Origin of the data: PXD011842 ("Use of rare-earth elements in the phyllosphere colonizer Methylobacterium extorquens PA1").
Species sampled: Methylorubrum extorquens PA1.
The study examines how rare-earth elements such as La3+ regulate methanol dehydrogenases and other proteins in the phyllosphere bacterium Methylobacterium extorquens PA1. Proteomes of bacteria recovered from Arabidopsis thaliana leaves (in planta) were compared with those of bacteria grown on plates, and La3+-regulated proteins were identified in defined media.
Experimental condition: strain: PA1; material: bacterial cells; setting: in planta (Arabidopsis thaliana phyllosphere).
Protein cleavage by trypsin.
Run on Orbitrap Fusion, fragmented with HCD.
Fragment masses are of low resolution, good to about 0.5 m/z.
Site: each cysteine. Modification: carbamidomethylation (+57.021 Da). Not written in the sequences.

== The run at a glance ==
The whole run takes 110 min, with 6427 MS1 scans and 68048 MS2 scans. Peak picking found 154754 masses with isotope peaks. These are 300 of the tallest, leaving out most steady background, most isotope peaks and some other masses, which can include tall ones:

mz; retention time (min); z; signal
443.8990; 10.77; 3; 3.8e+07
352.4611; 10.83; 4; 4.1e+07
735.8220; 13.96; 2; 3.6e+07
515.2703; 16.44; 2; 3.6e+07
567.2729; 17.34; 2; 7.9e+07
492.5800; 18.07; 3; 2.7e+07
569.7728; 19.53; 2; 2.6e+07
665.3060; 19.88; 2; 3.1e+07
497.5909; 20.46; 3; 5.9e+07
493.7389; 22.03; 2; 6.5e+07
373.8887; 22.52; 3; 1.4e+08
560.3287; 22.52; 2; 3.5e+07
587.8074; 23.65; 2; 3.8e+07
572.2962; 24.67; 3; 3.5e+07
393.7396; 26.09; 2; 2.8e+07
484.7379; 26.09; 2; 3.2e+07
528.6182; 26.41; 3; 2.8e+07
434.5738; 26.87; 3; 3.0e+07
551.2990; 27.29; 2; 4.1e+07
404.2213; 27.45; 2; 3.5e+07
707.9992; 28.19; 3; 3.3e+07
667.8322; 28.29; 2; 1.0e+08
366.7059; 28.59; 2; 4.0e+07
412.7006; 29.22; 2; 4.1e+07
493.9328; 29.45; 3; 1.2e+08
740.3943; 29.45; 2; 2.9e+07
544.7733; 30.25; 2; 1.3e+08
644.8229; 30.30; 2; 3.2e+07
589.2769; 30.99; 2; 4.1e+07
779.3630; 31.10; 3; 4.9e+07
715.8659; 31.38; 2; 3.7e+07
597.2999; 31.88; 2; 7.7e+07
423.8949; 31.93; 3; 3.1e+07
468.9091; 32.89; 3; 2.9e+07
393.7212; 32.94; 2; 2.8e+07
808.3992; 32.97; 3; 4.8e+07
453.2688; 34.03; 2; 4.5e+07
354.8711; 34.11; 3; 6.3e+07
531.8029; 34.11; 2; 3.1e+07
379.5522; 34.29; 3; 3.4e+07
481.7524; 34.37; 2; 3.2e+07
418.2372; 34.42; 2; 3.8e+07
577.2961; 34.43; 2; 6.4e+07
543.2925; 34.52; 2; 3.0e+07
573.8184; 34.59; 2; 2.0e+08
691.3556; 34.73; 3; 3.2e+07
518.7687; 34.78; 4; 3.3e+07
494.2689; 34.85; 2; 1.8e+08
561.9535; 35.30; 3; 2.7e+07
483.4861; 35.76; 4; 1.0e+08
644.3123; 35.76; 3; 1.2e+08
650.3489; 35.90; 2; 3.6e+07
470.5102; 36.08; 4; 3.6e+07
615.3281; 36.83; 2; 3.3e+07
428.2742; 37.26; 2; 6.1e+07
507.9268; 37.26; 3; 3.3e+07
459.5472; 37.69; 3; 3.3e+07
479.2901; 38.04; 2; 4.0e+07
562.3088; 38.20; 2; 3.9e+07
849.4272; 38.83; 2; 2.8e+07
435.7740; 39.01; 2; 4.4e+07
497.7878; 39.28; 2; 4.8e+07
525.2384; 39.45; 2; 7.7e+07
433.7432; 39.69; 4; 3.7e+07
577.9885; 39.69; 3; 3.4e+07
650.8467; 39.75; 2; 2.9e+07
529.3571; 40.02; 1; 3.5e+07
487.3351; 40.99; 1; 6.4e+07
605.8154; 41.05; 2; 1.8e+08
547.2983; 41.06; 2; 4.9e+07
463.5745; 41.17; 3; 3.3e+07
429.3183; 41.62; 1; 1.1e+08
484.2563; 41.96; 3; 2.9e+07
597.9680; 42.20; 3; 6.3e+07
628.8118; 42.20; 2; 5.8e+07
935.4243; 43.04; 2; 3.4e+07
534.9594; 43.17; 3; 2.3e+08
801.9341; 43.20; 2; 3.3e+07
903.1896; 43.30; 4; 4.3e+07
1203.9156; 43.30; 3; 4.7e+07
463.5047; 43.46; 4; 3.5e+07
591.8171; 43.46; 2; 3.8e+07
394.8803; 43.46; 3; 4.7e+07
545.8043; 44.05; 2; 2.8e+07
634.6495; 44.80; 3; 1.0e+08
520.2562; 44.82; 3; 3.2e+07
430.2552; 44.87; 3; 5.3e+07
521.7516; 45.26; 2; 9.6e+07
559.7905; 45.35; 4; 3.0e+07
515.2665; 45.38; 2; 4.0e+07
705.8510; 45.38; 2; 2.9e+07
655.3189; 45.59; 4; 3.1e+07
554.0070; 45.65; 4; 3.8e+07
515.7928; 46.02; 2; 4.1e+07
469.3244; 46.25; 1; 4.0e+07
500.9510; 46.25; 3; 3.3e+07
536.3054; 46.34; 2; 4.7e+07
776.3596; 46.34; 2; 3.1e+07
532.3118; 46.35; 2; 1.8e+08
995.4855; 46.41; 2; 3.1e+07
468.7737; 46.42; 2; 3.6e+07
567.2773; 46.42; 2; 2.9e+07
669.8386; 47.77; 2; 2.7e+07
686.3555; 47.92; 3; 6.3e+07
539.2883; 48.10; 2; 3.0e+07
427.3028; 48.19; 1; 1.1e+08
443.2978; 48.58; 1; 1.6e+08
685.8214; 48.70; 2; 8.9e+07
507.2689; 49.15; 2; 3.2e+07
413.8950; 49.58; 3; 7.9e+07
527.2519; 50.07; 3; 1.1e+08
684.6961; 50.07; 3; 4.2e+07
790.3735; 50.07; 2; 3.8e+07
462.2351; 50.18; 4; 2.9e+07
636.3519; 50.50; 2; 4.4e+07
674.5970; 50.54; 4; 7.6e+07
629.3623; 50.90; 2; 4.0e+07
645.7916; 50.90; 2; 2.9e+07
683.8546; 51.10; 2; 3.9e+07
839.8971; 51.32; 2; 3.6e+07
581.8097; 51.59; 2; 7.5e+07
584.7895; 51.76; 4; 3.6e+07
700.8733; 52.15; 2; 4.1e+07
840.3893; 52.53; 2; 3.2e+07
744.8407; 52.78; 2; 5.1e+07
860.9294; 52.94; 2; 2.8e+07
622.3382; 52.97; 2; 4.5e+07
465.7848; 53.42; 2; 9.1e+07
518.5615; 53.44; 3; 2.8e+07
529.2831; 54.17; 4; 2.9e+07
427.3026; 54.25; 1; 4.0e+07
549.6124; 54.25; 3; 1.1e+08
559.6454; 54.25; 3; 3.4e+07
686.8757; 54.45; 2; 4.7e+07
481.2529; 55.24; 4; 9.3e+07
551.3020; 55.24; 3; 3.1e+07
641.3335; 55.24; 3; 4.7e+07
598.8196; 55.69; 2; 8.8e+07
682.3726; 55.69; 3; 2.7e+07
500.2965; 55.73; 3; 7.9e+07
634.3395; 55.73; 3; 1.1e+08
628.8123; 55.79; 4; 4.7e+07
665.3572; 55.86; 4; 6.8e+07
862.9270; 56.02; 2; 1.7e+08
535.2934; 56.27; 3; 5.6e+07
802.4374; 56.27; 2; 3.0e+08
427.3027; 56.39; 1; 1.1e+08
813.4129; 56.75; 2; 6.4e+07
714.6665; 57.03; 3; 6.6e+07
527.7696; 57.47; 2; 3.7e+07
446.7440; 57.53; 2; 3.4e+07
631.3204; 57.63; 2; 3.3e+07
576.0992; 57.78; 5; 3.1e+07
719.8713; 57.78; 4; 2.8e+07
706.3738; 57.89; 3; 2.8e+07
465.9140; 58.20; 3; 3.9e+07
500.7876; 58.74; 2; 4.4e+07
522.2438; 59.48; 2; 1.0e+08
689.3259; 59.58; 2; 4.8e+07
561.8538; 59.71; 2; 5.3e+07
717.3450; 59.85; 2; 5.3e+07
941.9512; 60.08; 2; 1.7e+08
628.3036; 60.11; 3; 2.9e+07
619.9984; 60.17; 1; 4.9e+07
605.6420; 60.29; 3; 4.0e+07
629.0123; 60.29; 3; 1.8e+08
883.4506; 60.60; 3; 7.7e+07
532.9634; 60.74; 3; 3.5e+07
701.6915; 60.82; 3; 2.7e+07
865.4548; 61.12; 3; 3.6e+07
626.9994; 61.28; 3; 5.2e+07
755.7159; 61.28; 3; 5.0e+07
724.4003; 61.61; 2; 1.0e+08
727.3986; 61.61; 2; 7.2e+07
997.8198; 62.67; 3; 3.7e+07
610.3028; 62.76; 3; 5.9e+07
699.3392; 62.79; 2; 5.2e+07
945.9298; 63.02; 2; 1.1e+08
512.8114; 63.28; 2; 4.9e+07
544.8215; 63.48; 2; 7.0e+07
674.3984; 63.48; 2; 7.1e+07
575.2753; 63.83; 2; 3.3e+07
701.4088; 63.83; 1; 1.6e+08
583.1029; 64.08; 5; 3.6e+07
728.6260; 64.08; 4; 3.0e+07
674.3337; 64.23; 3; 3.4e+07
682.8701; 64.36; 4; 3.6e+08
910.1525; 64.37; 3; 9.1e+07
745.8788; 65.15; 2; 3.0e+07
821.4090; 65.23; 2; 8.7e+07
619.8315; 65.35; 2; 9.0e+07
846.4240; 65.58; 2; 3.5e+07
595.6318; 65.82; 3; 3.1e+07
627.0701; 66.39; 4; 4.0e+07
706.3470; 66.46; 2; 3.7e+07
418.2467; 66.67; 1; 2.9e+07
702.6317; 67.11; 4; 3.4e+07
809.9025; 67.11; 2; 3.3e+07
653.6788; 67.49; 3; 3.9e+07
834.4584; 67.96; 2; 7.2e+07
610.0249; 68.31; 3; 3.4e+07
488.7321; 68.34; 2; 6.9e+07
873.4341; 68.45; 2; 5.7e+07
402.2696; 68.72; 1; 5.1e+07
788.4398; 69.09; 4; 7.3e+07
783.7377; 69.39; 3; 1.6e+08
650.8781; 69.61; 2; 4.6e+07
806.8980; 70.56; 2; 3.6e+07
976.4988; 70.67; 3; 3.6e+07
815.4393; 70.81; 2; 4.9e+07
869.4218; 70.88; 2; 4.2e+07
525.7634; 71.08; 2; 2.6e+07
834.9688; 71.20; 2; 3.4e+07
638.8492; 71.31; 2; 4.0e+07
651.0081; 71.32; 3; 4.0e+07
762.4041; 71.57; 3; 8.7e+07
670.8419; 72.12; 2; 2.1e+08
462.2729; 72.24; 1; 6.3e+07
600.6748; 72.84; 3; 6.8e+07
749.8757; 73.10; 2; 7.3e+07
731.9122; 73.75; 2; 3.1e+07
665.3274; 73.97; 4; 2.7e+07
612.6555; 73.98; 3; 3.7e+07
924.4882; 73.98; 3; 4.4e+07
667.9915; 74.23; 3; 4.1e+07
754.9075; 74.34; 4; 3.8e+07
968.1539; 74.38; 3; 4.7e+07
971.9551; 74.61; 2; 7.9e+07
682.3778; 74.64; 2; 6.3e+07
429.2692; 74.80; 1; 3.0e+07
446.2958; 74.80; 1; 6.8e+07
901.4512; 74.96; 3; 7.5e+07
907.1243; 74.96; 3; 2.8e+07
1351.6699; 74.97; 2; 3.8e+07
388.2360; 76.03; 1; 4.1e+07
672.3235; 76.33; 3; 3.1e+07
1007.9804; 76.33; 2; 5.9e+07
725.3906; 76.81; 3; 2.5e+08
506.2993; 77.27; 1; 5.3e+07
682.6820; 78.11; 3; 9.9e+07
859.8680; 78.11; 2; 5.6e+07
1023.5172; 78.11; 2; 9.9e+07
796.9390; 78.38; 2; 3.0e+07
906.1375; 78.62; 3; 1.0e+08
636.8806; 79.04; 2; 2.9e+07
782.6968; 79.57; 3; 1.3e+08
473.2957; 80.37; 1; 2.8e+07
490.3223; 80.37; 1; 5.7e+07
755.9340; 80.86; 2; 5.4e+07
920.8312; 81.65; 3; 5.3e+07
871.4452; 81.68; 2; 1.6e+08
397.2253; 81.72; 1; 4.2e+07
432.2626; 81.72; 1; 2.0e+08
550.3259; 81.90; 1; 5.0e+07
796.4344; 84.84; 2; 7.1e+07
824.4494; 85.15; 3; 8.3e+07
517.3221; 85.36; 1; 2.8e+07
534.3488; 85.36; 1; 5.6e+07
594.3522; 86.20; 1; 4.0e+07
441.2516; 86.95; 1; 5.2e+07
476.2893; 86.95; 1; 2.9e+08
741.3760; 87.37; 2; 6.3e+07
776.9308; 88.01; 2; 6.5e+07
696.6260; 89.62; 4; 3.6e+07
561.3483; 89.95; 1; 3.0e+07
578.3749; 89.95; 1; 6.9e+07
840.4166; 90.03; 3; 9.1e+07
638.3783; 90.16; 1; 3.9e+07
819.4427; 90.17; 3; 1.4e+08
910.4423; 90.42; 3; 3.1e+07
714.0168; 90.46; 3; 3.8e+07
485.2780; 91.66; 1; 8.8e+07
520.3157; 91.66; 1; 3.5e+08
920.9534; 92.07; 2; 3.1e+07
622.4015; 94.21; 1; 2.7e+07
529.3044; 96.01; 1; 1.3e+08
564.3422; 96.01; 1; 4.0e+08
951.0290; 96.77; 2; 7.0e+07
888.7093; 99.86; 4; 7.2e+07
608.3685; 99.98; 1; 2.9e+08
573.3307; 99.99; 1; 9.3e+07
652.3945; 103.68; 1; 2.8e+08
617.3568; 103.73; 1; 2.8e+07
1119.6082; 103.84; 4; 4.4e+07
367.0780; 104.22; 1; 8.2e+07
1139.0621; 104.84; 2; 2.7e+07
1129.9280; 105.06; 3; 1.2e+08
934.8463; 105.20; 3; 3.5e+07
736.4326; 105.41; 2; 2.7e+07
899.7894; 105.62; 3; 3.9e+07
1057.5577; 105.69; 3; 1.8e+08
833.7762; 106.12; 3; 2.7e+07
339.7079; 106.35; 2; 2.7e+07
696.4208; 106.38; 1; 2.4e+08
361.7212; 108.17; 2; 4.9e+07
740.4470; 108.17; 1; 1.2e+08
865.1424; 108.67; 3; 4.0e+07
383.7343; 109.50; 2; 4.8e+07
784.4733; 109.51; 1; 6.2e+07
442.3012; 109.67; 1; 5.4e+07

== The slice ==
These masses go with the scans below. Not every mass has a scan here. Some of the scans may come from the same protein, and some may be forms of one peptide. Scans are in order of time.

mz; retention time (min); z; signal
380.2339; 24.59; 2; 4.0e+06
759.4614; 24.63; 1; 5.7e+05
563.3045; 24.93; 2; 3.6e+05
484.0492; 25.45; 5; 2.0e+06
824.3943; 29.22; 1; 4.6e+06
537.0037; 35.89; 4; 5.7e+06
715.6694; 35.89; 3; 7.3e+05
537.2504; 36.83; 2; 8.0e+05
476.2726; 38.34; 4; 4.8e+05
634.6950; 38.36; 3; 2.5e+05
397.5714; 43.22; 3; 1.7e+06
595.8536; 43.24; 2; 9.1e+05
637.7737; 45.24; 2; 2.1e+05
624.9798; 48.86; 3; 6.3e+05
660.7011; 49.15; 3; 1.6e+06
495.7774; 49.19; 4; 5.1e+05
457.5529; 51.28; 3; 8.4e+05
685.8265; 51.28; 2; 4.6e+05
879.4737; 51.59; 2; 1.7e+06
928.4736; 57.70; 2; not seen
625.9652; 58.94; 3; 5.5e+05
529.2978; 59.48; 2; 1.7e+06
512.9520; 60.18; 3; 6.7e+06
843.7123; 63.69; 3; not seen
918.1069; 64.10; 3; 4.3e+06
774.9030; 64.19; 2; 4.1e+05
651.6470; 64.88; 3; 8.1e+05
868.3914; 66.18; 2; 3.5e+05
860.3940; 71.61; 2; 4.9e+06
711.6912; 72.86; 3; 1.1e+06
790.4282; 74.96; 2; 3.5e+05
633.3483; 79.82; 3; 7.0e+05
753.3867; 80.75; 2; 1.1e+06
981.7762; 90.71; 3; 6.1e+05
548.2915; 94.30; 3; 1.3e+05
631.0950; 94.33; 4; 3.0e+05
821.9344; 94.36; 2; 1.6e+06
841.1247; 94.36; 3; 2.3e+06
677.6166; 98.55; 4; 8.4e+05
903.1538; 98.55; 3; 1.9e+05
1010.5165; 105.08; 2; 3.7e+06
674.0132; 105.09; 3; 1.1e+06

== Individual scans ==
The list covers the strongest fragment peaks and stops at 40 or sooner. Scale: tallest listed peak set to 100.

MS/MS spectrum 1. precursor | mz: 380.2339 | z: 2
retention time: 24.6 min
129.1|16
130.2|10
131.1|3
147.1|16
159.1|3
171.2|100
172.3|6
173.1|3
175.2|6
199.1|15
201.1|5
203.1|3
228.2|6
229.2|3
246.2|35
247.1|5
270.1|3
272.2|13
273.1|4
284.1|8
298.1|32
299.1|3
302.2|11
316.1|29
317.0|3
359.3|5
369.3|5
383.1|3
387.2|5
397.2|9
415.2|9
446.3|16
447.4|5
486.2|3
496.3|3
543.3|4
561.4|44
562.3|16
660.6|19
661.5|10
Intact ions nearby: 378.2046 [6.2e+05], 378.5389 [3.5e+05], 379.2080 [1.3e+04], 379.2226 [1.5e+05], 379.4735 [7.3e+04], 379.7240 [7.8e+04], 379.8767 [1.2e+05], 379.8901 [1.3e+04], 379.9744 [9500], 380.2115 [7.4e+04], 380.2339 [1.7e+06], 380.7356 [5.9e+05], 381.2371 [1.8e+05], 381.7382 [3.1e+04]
Interpreted peaks:
129.1,y1-H2O
147.1,y1
171.2,a2
199.1,b2
228.2,y2-H2O
246.2,y2
272.2,y5-H2O^2+
359.3,y3
446.3,y4
447.4,y4 isotope
496.3,b5-H2O
543.3,y5-H2O
561.4,y5
562.3,y5 isotope
660.6,y6
661.5,y6 isotope
Peptide: VVDSIVK (98%)

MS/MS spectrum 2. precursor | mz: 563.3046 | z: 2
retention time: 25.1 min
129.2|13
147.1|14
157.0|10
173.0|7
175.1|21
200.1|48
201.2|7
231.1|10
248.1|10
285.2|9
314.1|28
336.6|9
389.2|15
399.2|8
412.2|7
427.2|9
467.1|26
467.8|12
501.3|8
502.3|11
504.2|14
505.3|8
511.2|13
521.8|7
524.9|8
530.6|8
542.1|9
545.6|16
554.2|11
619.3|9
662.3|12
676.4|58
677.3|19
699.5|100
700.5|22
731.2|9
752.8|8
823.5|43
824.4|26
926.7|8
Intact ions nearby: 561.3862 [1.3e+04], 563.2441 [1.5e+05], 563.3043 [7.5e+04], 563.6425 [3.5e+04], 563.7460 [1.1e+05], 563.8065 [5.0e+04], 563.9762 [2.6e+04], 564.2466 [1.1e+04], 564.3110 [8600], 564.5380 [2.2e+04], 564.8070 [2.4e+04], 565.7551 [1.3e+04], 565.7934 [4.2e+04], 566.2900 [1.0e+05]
Interpreted peaks:
157.0,y1-H2O
175.1,y1
200.1,b2
314.1,b3
399.2,a4
427.2,b4
554.2,parent-H2O^2+
699.5,y6
700.5,y6 isotope
926.7,y8
Peptide: AQNIPVEQAR (98%)

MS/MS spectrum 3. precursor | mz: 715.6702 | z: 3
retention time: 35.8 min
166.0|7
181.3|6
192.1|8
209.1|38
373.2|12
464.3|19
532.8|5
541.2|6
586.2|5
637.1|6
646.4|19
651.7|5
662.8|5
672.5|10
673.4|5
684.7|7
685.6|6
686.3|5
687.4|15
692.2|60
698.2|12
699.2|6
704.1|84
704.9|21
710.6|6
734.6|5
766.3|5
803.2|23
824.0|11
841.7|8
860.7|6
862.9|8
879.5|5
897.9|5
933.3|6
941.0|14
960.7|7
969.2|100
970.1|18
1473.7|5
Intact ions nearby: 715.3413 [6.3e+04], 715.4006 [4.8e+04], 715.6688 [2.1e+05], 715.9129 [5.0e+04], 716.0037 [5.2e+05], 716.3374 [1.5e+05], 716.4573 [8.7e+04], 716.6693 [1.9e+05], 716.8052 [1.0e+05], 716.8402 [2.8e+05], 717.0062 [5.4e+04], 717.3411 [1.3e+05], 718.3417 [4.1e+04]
Interpreted peaks:
181.3,a2
209.1,b2
464.3,y4
541.2,b5
646.4,y16^3+
684.7,y11^2+
692.2,y17^3+
734.6,y12^2+
803.2,y13^2+
841.7,b14^2+
860.7,y14^2+
969.2,y16^2+
Peptide: AHGCDHVILYRDEDFAAR (90%)

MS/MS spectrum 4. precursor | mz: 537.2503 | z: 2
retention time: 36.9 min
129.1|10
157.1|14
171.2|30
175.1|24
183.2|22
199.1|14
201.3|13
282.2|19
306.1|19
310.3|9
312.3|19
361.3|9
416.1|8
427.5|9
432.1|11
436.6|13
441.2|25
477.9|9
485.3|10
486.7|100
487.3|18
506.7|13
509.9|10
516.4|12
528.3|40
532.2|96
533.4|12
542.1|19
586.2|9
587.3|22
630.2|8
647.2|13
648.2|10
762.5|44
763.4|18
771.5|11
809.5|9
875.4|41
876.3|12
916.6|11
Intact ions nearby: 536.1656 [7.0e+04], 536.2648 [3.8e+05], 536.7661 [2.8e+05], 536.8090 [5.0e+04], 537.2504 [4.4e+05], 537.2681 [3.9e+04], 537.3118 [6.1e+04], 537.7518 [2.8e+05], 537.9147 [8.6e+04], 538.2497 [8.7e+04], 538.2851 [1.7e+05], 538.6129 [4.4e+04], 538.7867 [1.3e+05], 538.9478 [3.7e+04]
Interpreted peaks:
157.1,y1-H2O
171.2,a2
175.1,y1
199.1,b2
306.1,y2
312.3,b3
486.7,y8^2+
528.3,parent-H2O^2+
532.2,y4
533.4,y4 isotope
542.1,b5
630.2,y5-NH3
647.2,y5
762.5,y6
763.4,y6 isotope
875.4,y7
876.3,y7 isotope
Peptide: TPLDDPEMR (99%)

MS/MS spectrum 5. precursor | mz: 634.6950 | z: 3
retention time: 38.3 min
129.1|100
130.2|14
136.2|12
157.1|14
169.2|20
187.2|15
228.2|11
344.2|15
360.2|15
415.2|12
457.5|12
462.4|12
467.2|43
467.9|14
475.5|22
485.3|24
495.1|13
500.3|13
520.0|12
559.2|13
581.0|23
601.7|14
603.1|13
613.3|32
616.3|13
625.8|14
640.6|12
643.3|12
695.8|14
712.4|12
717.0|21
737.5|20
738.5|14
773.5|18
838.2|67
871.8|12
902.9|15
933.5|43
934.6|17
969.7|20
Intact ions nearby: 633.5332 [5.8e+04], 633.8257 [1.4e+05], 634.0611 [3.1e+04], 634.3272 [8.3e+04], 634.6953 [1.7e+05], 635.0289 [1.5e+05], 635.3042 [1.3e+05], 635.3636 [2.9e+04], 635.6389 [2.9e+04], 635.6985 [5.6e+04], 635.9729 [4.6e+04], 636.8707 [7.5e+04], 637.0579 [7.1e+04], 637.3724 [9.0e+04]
Interpreted peaks:
129.1,y1-H2O
136.2,imm(Y)
187.2,y2-NH3
228.2,b2
360.2,y4
467.2,y9^2+
475.5,y5
485.3,b10^2+
559.2,y17^3+
717.0,y15^2+
737.5,y7
773.5,y16^2+
838.2,y17^2+
933.5,y9
934.6,y9 isotope
969.7,b10
Peptide: VKEITGGKGVPVVYDGVGK (90%)

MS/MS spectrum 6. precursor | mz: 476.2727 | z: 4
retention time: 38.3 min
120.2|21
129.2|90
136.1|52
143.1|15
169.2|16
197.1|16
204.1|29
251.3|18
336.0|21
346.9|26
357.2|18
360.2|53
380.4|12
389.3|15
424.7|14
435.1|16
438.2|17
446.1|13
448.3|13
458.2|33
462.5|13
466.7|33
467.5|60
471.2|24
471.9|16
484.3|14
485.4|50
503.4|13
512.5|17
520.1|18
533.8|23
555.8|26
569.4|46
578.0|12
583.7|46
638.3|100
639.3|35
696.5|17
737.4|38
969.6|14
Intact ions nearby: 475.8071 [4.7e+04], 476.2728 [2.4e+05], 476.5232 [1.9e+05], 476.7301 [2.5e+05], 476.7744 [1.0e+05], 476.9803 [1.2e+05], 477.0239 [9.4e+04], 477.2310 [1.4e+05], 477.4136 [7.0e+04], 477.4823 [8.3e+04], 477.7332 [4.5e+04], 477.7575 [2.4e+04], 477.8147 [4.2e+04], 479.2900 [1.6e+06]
The same neutral mass as scan 5, in a different charge state and at about the same time. The peaks in common include scan 5's b10, b10^2+, y4, y7 and y9^2+.
Interpreted peaks:
129.2,y1-H2O
136.1,imm(Y)
204.1,y2
357.2,b3
360.2,y4
389.3,b12^3+
458.2,y9-H2O^2+ or y5-NH3
467.5,y9^2+
471.9,parent-H2O^4+
485.4,b10^2+
533.8,b11^2+
583.7,b12^2+
638.3,y6
639.3,y6 isotope
737.4,y7
969.6,b10
Peptide: VKEITGGKGVPVVYDGVGK (90%)

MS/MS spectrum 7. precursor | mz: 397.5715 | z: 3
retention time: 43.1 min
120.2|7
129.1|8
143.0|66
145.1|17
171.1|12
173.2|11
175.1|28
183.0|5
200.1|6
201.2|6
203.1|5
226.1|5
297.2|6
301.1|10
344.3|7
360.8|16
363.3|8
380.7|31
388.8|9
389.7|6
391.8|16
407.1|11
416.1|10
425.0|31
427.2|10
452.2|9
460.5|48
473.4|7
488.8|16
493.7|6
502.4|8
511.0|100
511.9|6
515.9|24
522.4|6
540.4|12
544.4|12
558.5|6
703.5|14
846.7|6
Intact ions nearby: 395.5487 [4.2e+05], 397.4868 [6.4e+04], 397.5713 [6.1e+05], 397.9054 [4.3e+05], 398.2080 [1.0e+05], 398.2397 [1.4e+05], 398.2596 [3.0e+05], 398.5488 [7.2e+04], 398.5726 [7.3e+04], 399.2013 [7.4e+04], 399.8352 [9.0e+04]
Interpreted peaks:
143.0,a2
171.1,b2
175.1,y1
360.8,y5^2+
391.8,parent-H2O^3+
425.0,y6^2+
427.2,y3-NH3
460.5,y7^2+
511.0,y8^2+
540.4,y4-NH3
558.5,y9-H2O^2+
Peptide: GLTAQYLLRR (99%)

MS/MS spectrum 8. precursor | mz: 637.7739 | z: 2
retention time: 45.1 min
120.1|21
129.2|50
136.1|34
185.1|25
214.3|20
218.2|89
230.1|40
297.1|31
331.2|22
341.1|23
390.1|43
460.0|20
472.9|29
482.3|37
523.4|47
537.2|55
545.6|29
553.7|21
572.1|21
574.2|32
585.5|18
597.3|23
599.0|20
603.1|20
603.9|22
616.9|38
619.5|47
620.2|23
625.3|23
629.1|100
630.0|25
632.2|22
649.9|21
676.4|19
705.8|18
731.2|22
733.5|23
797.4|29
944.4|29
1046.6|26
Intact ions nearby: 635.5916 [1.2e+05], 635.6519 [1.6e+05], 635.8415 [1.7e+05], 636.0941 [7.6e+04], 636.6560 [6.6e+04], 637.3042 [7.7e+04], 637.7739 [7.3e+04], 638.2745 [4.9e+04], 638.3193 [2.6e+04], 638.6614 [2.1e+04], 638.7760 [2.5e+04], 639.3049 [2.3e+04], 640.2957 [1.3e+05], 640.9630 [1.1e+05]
Interpreted peaks:
120.1,imm(F)
129.2,y1-H2O
218.2,y2
230.1,b2
331.2,b3
390.1,y4
472.9,y8^2+
523.4,y9^2+
537.2,y5
625.3,b5
629.1,parent-H2O^2+
797.4,y7
944.4,y8
Peptide: DNTM[Oxidation]M[Oxidation]LFGDAK (99%)

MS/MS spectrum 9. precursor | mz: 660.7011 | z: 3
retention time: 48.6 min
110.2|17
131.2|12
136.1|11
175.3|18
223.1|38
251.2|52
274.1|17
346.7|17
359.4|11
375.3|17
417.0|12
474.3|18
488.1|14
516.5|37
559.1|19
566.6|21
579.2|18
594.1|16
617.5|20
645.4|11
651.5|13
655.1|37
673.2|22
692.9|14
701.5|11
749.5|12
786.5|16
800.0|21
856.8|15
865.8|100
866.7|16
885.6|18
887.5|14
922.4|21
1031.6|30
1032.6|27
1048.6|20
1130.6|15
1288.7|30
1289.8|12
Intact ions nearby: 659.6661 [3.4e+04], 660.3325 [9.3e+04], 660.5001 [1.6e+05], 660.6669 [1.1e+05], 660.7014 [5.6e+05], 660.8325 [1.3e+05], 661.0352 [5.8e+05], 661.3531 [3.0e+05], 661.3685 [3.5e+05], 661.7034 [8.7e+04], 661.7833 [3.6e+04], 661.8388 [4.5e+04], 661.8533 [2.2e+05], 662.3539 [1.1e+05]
Interpreted peaks:
175.3,y1
223.1,a2
251.2,b2
346.7,b7^2+
359.4,y3
375.3,b8^2+
488.1,y9^2+ or y4
516.5,y10^2+
579.2,b6 or b18^3+
655.1,parent-H2O^3+
701.5,y14^2+
749.5,b8
865.8,y18^2+
887.5,y8
922.4,y19^2+
1031.6,y10
1130.6,y11
1288.7,y13
1289.8,y13 isotope
Peptide: HLGATVIGTVGSAEKAELAR (99%)

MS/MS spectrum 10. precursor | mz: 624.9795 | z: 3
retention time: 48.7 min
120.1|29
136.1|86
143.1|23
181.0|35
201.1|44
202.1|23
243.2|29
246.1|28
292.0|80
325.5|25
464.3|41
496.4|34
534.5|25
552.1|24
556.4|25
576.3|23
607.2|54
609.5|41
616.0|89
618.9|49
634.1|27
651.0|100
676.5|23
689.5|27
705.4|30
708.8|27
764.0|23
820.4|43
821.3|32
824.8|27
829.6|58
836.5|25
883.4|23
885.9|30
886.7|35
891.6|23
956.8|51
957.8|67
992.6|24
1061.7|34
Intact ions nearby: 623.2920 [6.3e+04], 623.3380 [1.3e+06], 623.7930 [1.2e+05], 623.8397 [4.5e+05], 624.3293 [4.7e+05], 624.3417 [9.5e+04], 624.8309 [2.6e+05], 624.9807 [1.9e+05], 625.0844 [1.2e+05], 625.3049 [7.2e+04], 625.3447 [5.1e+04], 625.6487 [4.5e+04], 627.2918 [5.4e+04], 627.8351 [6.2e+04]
Interpreted peaks:
464.3,y4
534.5,y16^3+
556.4,b7-NH3
651.0,y13^2+
705.4,y7 or b16^2+
708.8,y14^2+
820.4,y8
829.6,y17^2+
1061.7,y10
Peptide: SGAGGQDPAALKDAAVSAMR (90%)

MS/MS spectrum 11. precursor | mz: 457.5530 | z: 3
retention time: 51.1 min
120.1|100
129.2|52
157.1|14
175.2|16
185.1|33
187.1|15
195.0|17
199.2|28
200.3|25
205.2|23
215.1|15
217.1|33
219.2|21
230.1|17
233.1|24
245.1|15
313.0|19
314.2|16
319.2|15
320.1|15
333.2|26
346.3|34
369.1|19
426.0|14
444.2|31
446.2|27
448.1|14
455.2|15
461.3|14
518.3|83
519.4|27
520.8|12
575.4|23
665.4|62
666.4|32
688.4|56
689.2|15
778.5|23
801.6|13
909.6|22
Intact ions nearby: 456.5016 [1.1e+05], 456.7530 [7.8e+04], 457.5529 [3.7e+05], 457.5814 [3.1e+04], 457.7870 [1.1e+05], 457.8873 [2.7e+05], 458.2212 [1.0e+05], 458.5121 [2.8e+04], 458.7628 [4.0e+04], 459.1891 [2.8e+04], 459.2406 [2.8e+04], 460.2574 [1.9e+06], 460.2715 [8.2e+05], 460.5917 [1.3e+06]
Interpreted peaks:
120.1,imm(F)
129.2,y1-H2O
230.1,b2
333.2,y6^2+
346.3,y3
444.2,y4-NH3 or b4-H2O
455.2,y8^2+
461.3,y4
518.3,y5
519.4,y5 isotope
520.8,y9^2+
665.4,y6
666.4,y6 isotope
778.5,y7
909.6,y8
Peptide: DNTMMLFGDAKK (99%)

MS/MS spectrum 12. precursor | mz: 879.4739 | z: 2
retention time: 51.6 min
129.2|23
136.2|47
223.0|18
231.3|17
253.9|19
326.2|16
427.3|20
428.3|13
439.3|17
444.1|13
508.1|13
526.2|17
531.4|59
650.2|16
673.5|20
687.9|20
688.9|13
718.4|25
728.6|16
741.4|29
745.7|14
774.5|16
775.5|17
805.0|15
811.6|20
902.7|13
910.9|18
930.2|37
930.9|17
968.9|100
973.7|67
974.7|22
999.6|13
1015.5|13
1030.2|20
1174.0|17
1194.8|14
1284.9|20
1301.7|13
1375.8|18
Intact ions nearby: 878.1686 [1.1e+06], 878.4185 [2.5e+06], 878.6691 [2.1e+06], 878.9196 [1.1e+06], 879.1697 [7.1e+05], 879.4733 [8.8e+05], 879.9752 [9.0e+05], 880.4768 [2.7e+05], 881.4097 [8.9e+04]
Interpreted peaks:
129.2,y1-H2O
326.2,b5-H2O
439.3,b6-H2O
531.4,y5
673.5,y7
774.5,y8
902.7,y9
973.7,y10
974.7,y10 isotope
1174.0,y12
1284.9,y13-NH3
1301.7,y13
Peptide: AAGGSIQTVAQTAAPSLSK (90%)

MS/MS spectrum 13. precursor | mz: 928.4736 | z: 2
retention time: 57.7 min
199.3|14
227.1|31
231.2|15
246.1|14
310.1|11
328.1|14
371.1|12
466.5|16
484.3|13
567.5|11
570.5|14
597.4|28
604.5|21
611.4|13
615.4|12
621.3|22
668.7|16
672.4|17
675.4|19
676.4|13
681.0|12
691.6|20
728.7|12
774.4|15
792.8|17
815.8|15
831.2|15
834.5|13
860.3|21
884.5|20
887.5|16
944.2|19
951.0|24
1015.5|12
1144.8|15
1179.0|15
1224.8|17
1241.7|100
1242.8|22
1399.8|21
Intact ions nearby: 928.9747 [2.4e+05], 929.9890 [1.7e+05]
Interpreted peaks:
199.3,a2
227.1,b2
246.1,y2
597.4,b6-H2O
604.5,y5
615.4,b6
621.3,y11^2+
675.4,y6
691.6,y13-H2O^2+
774.4,y7
887.5,y8
1015.5,y9
1144.8,y10
1241.7,y11
1242.8,y11 isotope
1399.8,y13
Peptide: ILTEGTPEQIVANEDAR (99%)

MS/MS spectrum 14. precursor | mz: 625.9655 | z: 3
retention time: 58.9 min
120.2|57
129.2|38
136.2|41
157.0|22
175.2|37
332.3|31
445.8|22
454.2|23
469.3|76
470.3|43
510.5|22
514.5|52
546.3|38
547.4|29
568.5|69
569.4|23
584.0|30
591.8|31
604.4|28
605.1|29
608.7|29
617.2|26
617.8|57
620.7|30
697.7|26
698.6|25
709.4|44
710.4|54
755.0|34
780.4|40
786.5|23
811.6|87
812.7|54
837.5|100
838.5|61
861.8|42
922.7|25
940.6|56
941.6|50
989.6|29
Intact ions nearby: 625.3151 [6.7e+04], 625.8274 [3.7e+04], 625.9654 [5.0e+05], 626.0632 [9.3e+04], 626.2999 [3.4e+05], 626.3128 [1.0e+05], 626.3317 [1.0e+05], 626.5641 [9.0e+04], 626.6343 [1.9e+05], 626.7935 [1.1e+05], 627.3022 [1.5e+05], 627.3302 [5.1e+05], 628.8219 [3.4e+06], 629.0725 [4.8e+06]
Interpreted peaks:
120.2,imm(F)
129.2,a1
136.2,imm(Y)
175.2,y1
469.3,y3
546.3,b6
568.5,y4
569.4,y4 isotope
709.4,b7
780.4,b8
811.6,y6
812.7,y6 isotope
837.5,b9
838.5,b9 isotope
940.6,y7
Peptide: RGMGSGYAGVENEVFFR (99%)

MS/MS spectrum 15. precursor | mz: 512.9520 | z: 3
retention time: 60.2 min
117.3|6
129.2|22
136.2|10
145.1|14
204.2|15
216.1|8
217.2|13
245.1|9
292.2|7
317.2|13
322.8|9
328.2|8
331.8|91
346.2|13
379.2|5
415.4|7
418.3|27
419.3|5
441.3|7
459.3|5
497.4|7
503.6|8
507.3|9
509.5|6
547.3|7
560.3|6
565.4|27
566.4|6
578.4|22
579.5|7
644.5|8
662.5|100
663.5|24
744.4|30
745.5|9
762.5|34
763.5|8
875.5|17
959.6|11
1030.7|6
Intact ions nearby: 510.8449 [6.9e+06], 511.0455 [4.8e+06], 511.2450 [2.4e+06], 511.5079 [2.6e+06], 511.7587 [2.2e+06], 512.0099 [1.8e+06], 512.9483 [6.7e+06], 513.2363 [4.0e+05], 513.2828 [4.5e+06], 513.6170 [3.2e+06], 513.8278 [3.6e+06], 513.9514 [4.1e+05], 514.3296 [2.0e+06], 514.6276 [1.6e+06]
Interpreted peaks:
129.2,y1-H2O
136.2,imm(Y)
145.1,b2
204.2,y2
216.1,b3
317.2,y3
331.8,y6^2+
379.2,b4
418.3,y4
419.3,y4 isotope
441.3,y12^3+
507.3,b5
547.3,y5-H2O
565.4,y5
566.4,y5 isotope
578.4,b6
579.5,b6 isotope
644.5,y6-H2O
662.5,y6
663.5,y6 isotope
744.4,b8-H2O
745.5,b8-H2O isotope
762.5,b8
763.5,b8 isotope
875.5,b9
959.6,y9
1030.7,y10
Peptide: SGAYKAPSLPFTLGK (99%)

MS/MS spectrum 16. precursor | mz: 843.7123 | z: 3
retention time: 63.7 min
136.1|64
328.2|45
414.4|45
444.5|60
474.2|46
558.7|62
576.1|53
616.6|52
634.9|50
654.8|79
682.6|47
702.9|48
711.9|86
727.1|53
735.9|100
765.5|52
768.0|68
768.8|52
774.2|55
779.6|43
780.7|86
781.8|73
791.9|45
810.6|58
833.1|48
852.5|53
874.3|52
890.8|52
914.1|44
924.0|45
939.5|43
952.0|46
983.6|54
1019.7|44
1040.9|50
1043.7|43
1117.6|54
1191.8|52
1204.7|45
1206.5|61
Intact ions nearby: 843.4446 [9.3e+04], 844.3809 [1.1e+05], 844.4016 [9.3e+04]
Interpreted peaks: none
Peptide: no reliable match

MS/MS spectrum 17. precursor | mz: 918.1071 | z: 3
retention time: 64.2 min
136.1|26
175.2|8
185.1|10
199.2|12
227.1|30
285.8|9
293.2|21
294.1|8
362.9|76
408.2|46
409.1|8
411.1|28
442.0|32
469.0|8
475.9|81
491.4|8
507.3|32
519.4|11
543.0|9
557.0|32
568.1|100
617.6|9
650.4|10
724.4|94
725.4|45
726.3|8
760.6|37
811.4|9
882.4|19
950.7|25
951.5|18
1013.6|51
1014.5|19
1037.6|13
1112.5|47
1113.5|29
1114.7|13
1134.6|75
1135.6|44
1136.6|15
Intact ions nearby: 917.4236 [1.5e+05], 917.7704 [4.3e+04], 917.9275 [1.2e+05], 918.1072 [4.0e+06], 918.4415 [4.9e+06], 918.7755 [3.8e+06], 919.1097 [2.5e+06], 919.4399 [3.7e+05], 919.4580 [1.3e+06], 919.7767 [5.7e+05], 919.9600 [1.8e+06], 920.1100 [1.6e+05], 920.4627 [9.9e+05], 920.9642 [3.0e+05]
Interpreted peaks:
136.1,imm(Y)
175.2,y1
285.8,y5^2+
293.2,b6^2+
362.9,y7^2+
442.0,b9^2+
475.9,y9^2+
507.3,b10^2+
519.4,y10^2+
557.0,b11^2+
568.1,y11^2+
617.6,y12^2+
724.4,y7
725.4,y7 isotope
760.6,b14^2+
811.4,b8
882.4,b9
950.7,b18^2+
1013.6,b10
1014.5,b10 isotope
1037.6,y10
1112.5,b11
1113.5,b11 isotope
1134.6,y11
1135.6,y11 isotope
Peptide: VHAYGGPEAMVYEDVPSPEPGPGQIR (99%)

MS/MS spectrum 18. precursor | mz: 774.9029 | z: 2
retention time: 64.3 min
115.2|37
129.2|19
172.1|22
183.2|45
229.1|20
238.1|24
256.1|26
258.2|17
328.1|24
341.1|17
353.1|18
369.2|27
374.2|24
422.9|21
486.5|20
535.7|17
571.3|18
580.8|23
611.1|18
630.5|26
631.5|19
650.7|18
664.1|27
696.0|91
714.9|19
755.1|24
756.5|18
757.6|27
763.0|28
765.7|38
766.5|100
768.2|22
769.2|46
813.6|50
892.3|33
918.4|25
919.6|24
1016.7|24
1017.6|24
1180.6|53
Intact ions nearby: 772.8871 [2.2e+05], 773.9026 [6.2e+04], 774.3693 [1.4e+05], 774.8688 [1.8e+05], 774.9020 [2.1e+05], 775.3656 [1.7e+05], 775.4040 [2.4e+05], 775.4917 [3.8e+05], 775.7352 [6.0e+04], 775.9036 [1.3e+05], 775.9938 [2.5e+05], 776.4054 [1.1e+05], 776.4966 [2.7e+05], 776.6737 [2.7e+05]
Interpreted peaks:
129.2,y1-H2O
238.1,b3-H2O
256.1,b3
258.2,y2-H2O
369.2,b4
571.3,b6-H2O
696.0,y12^2+
765.7,parent-H2O^2+
813.6,y7
1017.6,y9
1180.6,y10
Peptide: ASPIYGM[Oxidation]PILDVEK (90%)

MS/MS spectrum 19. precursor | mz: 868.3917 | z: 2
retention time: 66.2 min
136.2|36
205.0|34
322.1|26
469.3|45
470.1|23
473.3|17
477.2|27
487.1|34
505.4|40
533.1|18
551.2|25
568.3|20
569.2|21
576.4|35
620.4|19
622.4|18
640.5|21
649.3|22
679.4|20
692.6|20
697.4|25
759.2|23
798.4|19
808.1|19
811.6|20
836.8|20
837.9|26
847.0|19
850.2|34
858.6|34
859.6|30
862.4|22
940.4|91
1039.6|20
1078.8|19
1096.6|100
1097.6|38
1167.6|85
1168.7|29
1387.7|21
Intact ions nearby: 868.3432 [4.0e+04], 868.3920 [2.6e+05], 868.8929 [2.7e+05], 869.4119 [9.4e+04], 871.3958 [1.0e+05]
Relative to scan 14, this peptide measures about 140.11 Da lighter. Recurring here: that scan's y3, y4, y6 and y7. Shifted by that mass: that scan's b7 to 569.2 (b6 here), b8 to 640.5 (b7 here).
Interpreted peaks:
136.2,imm(Y)
205.0,b2
322.1,y2
469.3,y3
551.2,b6-H2O
568.3,y4
569.2,b6
622.4,b7-H2O
640.5,b7
679.4,y5-H2O
697.4,y5
811.6,y6
940.4,y7
1039.6,y8
1096.6,y9
1097.6,y9 isotope
1167.6,y10
1168.7,y10 isotope
1387.7,y12
Peptide: GM[Oxidation]GSGYAGVENEVFFR (99%)

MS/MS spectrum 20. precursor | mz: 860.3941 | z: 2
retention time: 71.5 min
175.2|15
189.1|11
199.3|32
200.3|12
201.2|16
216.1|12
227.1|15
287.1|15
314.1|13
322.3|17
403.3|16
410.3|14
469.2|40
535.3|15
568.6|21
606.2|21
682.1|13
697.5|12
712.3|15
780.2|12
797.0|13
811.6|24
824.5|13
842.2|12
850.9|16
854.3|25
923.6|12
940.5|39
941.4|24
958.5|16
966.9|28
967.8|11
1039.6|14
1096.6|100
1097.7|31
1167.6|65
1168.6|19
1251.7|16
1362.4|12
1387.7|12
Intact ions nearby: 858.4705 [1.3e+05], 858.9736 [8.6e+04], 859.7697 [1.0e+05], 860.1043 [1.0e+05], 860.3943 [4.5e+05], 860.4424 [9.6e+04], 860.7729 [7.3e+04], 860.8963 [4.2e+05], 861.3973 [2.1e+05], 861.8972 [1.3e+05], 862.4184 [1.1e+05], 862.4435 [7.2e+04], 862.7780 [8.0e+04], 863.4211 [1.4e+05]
Compared with scan 19, this peptide measures about 16.00 Da lighter. The peaks in common include scan 19's y4, y5, y6, y7, y8, y9, y10 and y12. Shifted by that mass: scan 19's b2 to 189.1.
Interpreted peaks:
175.2,y1
189.1,b2
322.3,y2
469.2,y3
535.3,b6-H2O
568.6,y4
606.2,b7-H2O
697.5,y5
780.2,b9
811.6,y6
923.6,y7-NH3
940.5,y7
941.4,y7 isotope
1039.6,y8
1096.6,y9
1097.7,y9 isotope
1167.6,y10
1168.6,y10 isotope
1251.7,b13
1387.7,y12
Peptide: GMGSGYAGVENEVFFR (99%)

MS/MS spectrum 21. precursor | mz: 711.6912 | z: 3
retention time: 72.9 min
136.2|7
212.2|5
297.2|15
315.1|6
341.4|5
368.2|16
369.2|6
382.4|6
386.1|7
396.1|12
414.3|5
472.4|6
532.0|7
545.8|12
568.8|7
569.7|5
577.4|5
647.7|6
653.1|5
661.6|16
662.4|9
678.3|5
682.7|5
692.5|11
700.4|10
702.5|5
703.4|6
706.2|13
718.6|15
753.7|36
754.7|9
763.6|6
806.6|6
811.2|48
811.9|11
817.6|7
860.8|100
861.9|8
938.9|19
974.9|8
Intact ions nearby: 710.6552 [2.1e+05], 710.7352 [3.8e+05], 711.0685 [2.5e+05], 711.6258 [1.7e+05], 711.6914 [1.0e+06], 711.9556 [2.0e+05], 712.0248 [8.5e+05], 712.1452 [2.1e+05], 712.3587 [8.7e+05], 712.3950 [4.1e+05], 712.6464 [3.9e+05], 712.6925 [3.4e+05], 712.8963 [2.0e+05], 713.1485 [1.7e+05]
Interpreted peaks:
297.2,b4-H2O
315.1,b4
382.4,y6^2+
396.1,b5-H2O
414.3,b5
661.6,y12^2+
753.7,y14^2+
763.6,y6
811.2,y15^2+
860.8,y16^2+
938.9,y18^2+
Peptide: EGAGVVDALGEGVTDFRVGER (90%)

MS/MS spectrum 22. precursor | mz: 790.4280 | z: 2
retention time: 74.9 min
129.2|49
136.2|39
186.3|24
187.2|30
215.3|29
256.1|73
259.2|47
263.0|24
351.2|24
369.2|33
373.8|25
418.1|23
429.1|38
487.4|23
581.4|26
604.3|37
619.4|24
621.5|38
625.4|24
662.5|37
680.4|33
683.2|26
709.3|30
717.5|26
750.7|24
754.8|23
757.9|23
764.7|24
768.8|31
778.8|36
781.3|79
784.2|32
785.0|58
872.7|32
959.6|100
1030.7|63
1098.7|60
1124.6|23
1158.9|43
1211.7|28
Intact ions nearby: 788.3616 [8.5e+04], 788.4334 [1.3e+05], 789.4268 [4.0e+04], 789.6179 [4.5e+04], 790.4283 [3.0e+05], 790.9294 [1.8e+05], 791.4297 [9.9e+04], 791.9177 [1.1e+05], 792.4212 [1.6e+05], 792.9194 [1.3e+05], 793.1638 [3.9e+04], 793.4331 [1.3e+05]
Compared with scan 15, this peptide measures about 43.01 Da heavier. The peaks in common include that scan's y6, y9 and y10. Shifted by that mass: that scan's b3 to 259.2, b6 to 621.5.
Interpreted peaks:
129.2,y1-H2O
136.2,imm(Y)
186.3,y2-H2O
187.2,y2-NH3
259.2,b3
604.3,b6-NH3
621.5,b6
662.5,y6
717.5,b14^2+
781.3,parent-H2O^2+
959.6,y9
1030.7,y10
1158.9,y11
Peptide: [Carbamyl]-SGAYKAPSLPFTLGK (70%)

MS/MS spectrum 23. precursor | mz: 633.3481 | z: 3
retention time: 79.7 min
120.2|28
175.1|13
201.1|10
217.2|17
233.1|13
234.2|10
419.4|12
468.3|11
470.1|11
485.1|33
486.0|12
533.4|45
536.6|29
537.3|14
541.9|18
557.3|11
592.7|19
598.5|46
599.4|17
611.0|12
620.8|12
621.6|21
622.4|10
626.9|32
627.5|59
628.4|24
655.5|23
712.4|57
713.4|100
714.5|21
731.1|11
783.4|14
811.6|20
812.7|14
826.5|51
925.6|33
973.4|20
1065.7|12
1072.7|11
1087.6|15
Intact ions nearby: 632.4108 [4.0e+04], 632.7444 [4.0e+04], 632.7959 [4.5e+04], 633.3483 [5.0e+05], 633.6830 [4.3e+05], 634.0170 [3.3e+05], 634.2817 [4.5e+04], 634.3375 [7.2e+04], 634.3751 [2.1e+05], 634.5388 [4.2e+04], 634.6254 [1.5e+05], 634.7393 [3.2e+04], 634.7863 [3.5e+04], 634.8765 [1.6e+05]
Interpreted peaks:
120.2,imm(F)
175.1,y1
468.3,b4-NH3 or y3-NH3
485.1,y3
486.0,y3 isotope
537.3,b10^2+
598.5,y4
599.4,y4 isotope
627.5,parent-H2O^3+
655.5,b6
712.4,b7
713.4,y5
714.5,y5 isotope
811.6,b8
826.5,y6
925.6,b9
973.4,y7
1072.7,b10
1087.6,y8
Peptide: VRQTAVGVNFIDIYFR (99%)

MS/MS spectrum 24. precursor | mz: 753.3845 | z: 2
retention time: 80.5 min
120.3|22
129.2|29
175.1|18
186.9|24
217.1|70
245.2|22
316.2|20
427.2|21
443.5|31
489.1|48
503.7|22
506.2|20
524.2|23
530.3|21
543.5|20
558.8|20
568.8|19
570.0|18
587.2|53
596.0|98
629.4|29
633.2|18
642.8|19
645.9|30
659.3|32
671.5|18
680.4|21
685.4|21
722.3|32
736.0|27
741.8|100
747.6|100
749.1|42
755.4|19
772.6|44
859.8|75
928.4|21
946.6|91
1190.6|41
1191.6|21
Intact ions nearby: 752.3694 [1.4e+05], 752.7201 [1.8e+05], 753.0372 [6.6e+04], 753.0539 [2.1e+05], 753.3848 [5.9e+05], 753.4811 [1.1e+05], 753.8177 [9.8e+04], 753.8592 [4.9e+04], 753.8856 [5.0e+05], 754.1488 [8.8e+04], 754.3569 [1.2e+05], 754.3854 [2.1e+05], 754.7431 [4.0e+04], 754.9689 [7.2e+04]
Interpreted peaks:
120.3,imm(F)
175.1,y1
316.2,b3
530.3,y4
596.0,y10^2+
629.4,b6-H2O
659.3,y5
755.4,y6-NH3
772.6,y6
859.8,y7
928.4,y8-H2O
946.6,y8
1190.6,y10
1191.6,y10 isotope
Peptide: ISDPFSSIENQLR (99%)

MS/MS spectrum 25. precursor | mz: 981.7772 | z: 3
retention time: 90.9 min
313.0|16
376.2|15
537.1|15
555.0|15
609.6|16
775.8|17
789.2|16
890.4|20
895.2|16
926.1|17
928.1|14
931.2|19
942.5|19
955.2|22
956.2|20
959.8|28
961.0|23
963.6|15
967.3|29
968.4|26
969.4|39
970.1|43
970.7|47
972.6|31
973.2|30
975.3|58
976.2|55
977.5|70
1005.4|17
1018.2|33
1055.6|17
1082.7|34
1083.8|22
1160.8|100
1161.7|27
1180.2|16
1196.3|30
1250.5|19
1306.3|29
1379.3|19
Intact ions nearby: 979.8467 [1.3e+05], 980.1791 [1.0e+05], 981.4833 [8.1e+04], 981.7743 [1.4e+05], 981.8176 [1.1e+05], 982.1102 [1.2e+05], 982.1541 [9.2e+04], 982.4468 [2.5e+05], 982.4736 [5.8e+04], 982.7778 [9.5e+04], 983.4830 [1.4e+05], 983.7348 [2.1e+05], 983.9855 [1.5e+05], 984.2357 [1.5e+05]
Interpreted peaks:
537.1,y5
1005.4,b11-H2O
1018.2,y17^2+
1082.7,y18^2+
1160.8,y20^2+
1196.3,y21^2+
1306.3,y23^2+ or b24^2+
Peptide: GMGSGYAGVENEVFFRDNTMMLFGDAK (90%)

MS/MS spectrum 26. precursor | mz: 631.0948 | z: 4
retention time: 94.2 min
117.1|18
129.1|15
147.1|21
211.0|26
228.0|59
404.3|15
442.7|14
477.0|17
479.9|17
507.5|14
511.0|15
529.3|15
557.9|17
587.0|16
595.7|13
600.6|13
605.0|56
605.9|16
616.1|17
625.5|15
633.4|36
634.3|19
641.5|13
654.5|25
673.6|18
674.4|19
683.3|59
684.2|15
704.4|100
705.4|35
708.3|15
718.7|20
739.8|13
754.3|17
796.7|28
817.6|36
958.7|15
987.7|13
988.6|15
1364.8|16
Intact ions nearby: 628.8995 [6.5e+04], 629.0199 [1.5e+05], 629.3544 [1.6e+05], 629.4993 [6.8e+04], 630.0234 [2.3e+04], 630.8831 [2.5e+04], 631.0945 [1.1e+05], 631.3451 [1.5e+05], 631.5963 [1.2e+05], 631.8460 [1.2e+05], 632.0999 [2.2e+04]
Interpreted peaks:
129.1,y1-H2O
147.1,y1
228.0,b2
404.3,y3
633.4,y5
634.3,y5 isotope
704.4,y6
705.4,y6 isotope
718.7,b15^2+
796.7,b17^2+
817.6,y7
987.7,y9
Peptide: VQPGDTILFHAAAGGVGLIATQWAK (90%)

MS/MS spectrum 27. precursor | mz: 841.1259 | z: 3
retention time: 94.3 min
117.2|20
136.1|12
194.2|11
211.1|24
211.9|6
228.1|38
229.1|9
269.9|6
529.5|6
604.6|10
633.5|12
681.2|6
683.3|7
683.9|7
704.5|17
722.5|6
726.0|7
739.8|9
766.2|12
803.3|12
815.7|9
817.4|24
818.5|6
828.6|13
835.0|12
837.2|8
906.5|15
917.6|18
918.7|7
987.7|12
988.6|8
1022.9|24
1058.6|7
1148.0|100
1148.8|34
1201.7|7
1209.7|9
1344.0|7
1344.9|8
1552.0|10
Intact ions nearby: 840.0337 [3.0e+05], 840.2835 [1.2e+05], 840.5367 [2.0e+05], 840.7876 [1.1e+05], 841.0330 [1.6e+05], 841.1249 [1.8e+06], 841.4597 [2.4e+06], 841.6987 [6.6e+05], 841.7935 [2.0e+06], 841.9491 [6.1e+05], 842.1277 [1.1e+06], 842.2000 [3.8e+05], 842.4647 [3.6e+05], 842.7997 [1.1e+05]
The same neutral mass as scan 26, at another charge and at about the same time. Shared peaks include that scan's b2, y5, y6, y7 and y9.
Interpreted peaks:
211.1,b2-NH3
228.1,b2
604.6,y18^3+
633.5,y5
681.2,b14-H2O^2+
704.5,y6
817.4,y7
818.5,y7 isotope
987.7,y9
988.6,y9 isotope
1148.0,y23^2+
Peptide: VQPGDTILFHAAAGGVGLIATQWAK (60%)

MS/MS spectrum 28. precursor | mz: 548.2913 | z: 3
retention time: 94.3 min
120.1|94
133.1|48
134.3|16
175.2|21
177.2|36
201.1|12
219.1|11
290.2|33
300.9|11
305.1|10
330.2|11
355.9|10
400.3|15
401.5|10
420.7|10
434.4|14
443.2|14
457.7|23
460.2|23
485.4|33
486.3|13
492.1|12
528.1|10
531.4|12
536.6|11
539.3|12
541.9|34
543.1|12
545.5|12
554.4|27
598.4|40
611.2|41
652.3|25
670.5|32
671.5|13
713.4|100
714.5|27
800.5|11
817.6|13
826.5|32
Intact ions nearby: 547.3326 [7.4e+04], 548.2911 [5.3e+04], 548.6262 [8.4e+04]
Compared with scan 23, this peptide measures about 255.17 Da lighter. The peaks in common include that scan's y1, y3, y4, y5 and y6. Shifted by that mass: scan 23's b6 to 400.3 (b4 here), b9 to 670.5 (b7 here), b10 to 817.6 (b8 here).
Interpreted peaks:
120.1,imm(F)
175.2,y1
400.3,b4
485.4,y3
486.3,y3 isotope
539.3,b6-NH3
598.4,y4
670.5,b7
671.5,b7 isotope
713.4,y5
714.5,y5 isotope
817.6,b8
826.5,y6
Peptide: QTAVGVNFIDIYFR (99%)

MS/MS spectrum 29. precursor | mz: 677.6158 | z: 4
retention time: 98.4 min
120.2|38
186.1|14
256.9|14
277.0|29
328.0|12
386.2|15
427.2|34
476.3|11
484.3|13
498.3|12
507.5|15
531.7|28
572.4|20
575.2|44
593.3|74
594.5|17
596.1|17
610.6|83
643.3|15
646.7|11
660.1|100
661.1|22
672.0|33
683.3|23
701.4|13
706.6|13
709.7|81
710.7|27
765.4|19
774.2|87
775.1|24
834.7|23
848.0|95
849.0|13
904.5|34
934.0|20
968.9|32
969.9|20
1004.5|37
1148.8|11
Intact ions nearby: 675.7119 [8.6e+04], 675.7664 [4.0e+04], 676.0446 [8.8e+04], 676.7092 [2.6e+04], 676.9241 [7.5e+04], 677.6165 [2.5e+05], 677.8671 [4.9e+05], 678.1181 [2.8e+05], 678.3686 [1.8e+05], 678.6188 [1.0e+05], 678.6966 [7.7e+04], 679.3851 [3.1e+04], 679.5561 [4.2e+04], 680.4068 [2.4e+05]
Interpreted peaks:
120.2,imm(F)
427.2,b4-H2O
498.3,b5-H2O
531.7,y10^2+
575.2,y11^2+
593.3,y5
594.5,y5 isotope
610.6,y12^2+
660.1,y13^2+
683.3,b7-H2O
701.4,b7
706.6,y6
709.7,y14^2+
774.2,y15^2+
834.7,y7
848.0,y16^2+
904.5,y17^2+
968.9,y18^2+
1004.5,y19^2+ or y9
1148.8,y11
Peptide: ESLDANAAELFEVVASGAVKIPIHAR (99%)

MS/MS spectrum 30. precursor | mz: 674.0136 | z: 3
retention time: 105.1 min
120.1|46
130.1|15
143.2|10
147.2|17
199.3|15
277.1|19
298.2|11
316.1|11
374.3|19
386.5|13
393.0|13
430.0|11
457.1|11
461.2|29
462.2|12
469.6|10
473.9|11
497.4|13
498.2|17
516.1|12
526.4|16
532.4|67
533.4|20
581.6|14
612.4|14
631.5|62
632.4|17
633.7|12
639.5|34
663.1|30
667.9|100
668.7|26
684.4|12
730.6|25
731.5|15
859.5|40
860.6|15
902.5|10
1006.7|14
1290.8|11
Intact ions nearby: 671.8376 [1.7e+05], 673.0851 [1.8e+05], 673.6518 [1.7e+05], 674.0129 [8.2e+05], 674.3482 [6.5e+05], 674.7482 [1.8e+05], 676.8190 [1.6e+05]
Interpreted peaks:
120.1,imm(F)
130.1,y1-NH3
147.2,y1
374.3,y4
461.2,y5
462.2,y5 isotope
498.2,b5-H2O
532.4,y6
533.4,y6 isotope
581.6,b11^2+
631.5,y7
632.4,y7 isotope
667.9,parent-H2O^3+
684.4,b7-NH3
730.6,y8
731.5,y8 isotope
859.5,y9
860.6,y9 isotope
902.5,y18^2+
1006.7,y10
1290.8,b12
Peptide: ESLDANAAELFEVVASGAVK (99%)

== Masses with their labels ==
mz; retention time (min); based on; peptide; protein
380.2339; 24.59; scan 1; VVDSIVK; pntB
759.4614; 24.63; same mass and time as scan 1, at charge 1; VVDSIVK; pntB
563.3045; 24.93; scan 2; AQNIPVEQAR; PhnA-like protein (A0AAX3WBW5)
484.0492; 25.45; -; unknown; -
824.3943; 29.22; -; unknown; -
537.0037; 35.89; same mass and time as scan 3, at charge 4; AHGCDHVILYRDEDFAAR; Alcohol dehydrogenase zinc-binding domain protein (B7L2K4)
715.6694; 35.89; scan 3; AHGCDHVILYRDEDFAAR; Alcohol dehydrogenase zinc-binding domain protein (B7L2K4)
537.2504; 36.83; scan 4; TPLDDPEMR; Uncharacterized protein (A0A1P8QPV4)
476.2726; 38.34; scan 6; VKEITGGKGVPVVYDGVGK; Alcohol dehydrogenase zinc-binding domain protein (B7L2K4)
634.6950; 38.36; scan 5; VKEITGGKGVPVVYDGVGK; Alcohol dehydrogenase zinc-binding domain protein (B7L2K4)
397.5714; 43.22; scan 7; GLTAQYLLRR; Alcohol dehydrogenase zinc-binding domain protein (B7L2K4)
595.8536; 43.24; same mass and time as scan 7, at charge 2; GLTAQYLLRR; Alcohol dehydrogenase zinc-binding domain protein (B7L2K4)
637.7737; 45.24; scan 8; DNTM[Oxidation]M[Oxidation]LFGDAK; pntB
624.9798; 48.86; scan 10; SGAGGQDPAALKDAAVSAMR; PhnA-like protein (A0AAX3WBW5)
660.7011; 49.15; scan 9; HLGATVIGTVGSAEKAELAR; Alcohol dehydrogenase zinc-binding domain protein (B7L2K4)
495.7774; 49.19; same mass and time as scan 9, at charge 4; HLGATVIGTVGSAEKAELAR; Alcohol dehydrogenase zinc-binding domain protein (B7L2K4)
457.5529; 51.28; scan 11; DNTMMLFGDAKK; pntB
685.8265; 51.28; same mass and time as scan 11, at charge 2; DNTMMLFGDAKK; pntB
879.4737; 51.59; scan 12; AAGGSIQTVAQTAAPSLSK; PhnA-like protein (A0AAX3WBW5)
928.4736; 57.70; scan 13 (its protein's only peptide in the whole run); ILTEGTPEQIVANEDAR; Lipopolysaccharide export system ATP-binding protein LptB (A0A1S1P8V7) (rests on one peptide)
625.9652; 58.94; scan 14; RGMGSGYAGVENEVFFR; pntB
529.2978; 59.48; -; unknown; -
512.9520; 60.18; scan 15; SGAYKAPSLPFTLGK; Alcohol dehydrogenase zinc-binding domain protein (B7L2K4)
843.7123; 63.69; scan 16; unknown; -
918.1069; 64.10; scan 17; VHAYGGPEAMVYEDVPSPEPGPGQIR; Alcohol dehydrogenase zinc-binding domain protein (B7L2K4)
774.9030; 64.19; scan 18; ASPIYGM[Oxidation]PILDVEK; pntB
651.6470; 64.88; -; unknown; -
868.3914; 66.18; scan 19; GM[Oxidation]GSGYAGVENEVFFR; pntB
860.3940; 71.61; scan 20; GMGSGYAGVENEVFFR; pntB
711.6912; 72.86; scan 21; EGAGVVDALGEGVTDFRVGER; Alcohol dehydrogenase zinc-binding domain protein (B7L2K4)
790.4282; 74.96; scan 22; [Carbamyl]-SGAYKAPSLPFTLGK (uncertain); Alcohol dehydrogenase zinc-binding domain protein (B7L2K4), if the peptide is right
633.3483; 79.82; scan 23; VRQTAVGVNFIDIYFR; Alcohol dehydrogenase zinc-binding domain protein (B7L2K4)
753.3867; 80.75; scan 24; ISDPFSSIENQLR; PhnA-like protein (A0AAX3WBW5)
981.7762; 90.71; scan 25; GMGSGYAGVENEVFFRDNTMMLFGDAK; pntB
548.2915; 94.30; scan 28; QTAVGVNFIDIYFR; Alcohol dehydrogenase zinc-binding domain protein (B7L2K4)
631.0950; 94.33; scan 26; VQPGDTILFHAAAGGVGLIATQWAK; Alcohol dehydrogenase zinc-binding domain protein (B7L2K4)
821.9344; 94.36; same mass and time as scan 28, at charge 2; QTAVGVNFIDIYFR; Alcohol dehydrogenase zinc-binding domain protein (B7L2K4)
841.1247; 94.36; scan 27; VQPGDTILFHAAAGGVGLIATQWAK (uncertain); Alcohol dehydrogenase zinc-binding domain protein (B7L2K4), if the peptide is right
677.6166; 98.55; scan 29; ESLDANAAELFEVVASGAVKIPIHAR; Alcohol dehydrogenase zinc-binding domain protein (B7L2K4)
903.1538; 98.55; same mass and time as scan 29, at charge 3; ESLDANAAELFEVVASGAVKIPIHAR; Alcohol dehydrogenase zinc-binding domain protein (B7L2K4)
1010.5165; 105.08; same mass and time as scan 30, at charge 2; ESLDANAAELFEVVASGAVK; Alcohol dehydrogenase zinc-binding domain protein (B7L2K4)
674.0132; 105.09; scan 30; ESLDANAAELFEVVASGAVK; Alcohol dehydrogenase zinc-binding domain protein (B7L2K4)

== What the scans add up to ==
- Scans 1, 8, 11, 14, 18, 19, 20 and 25: 7 peptides of NAD(P) transhydrogenase subunit beta (pntB, A0A1S1P869, Methylorubrum extorquens). These scans cover residues 407-420 and 429-464 of its 466 residues.
- Scans 2, 10, 12 and 24: 4 peptides of PhnA-like protein (KEC54_21550, A0AAX3WBW5, Methylorubrum extorquens). These scans cover residues 164-215 and 239-248 of its 324 residues.
- Scans 3, 5, 6, 7, 9, 15, 17, 21, 23, 26, 28, 29 and 30: 12 peptides of Alcohol dehydrogenase zinc-binding domain protein (Mchl_4272, B7L2K4, Methylorubrum extorquens). These scans cover residues 6-83, 123-132, 136-217 and 272-297 of its 323 residues. Scans 22 and 27 may belong here too.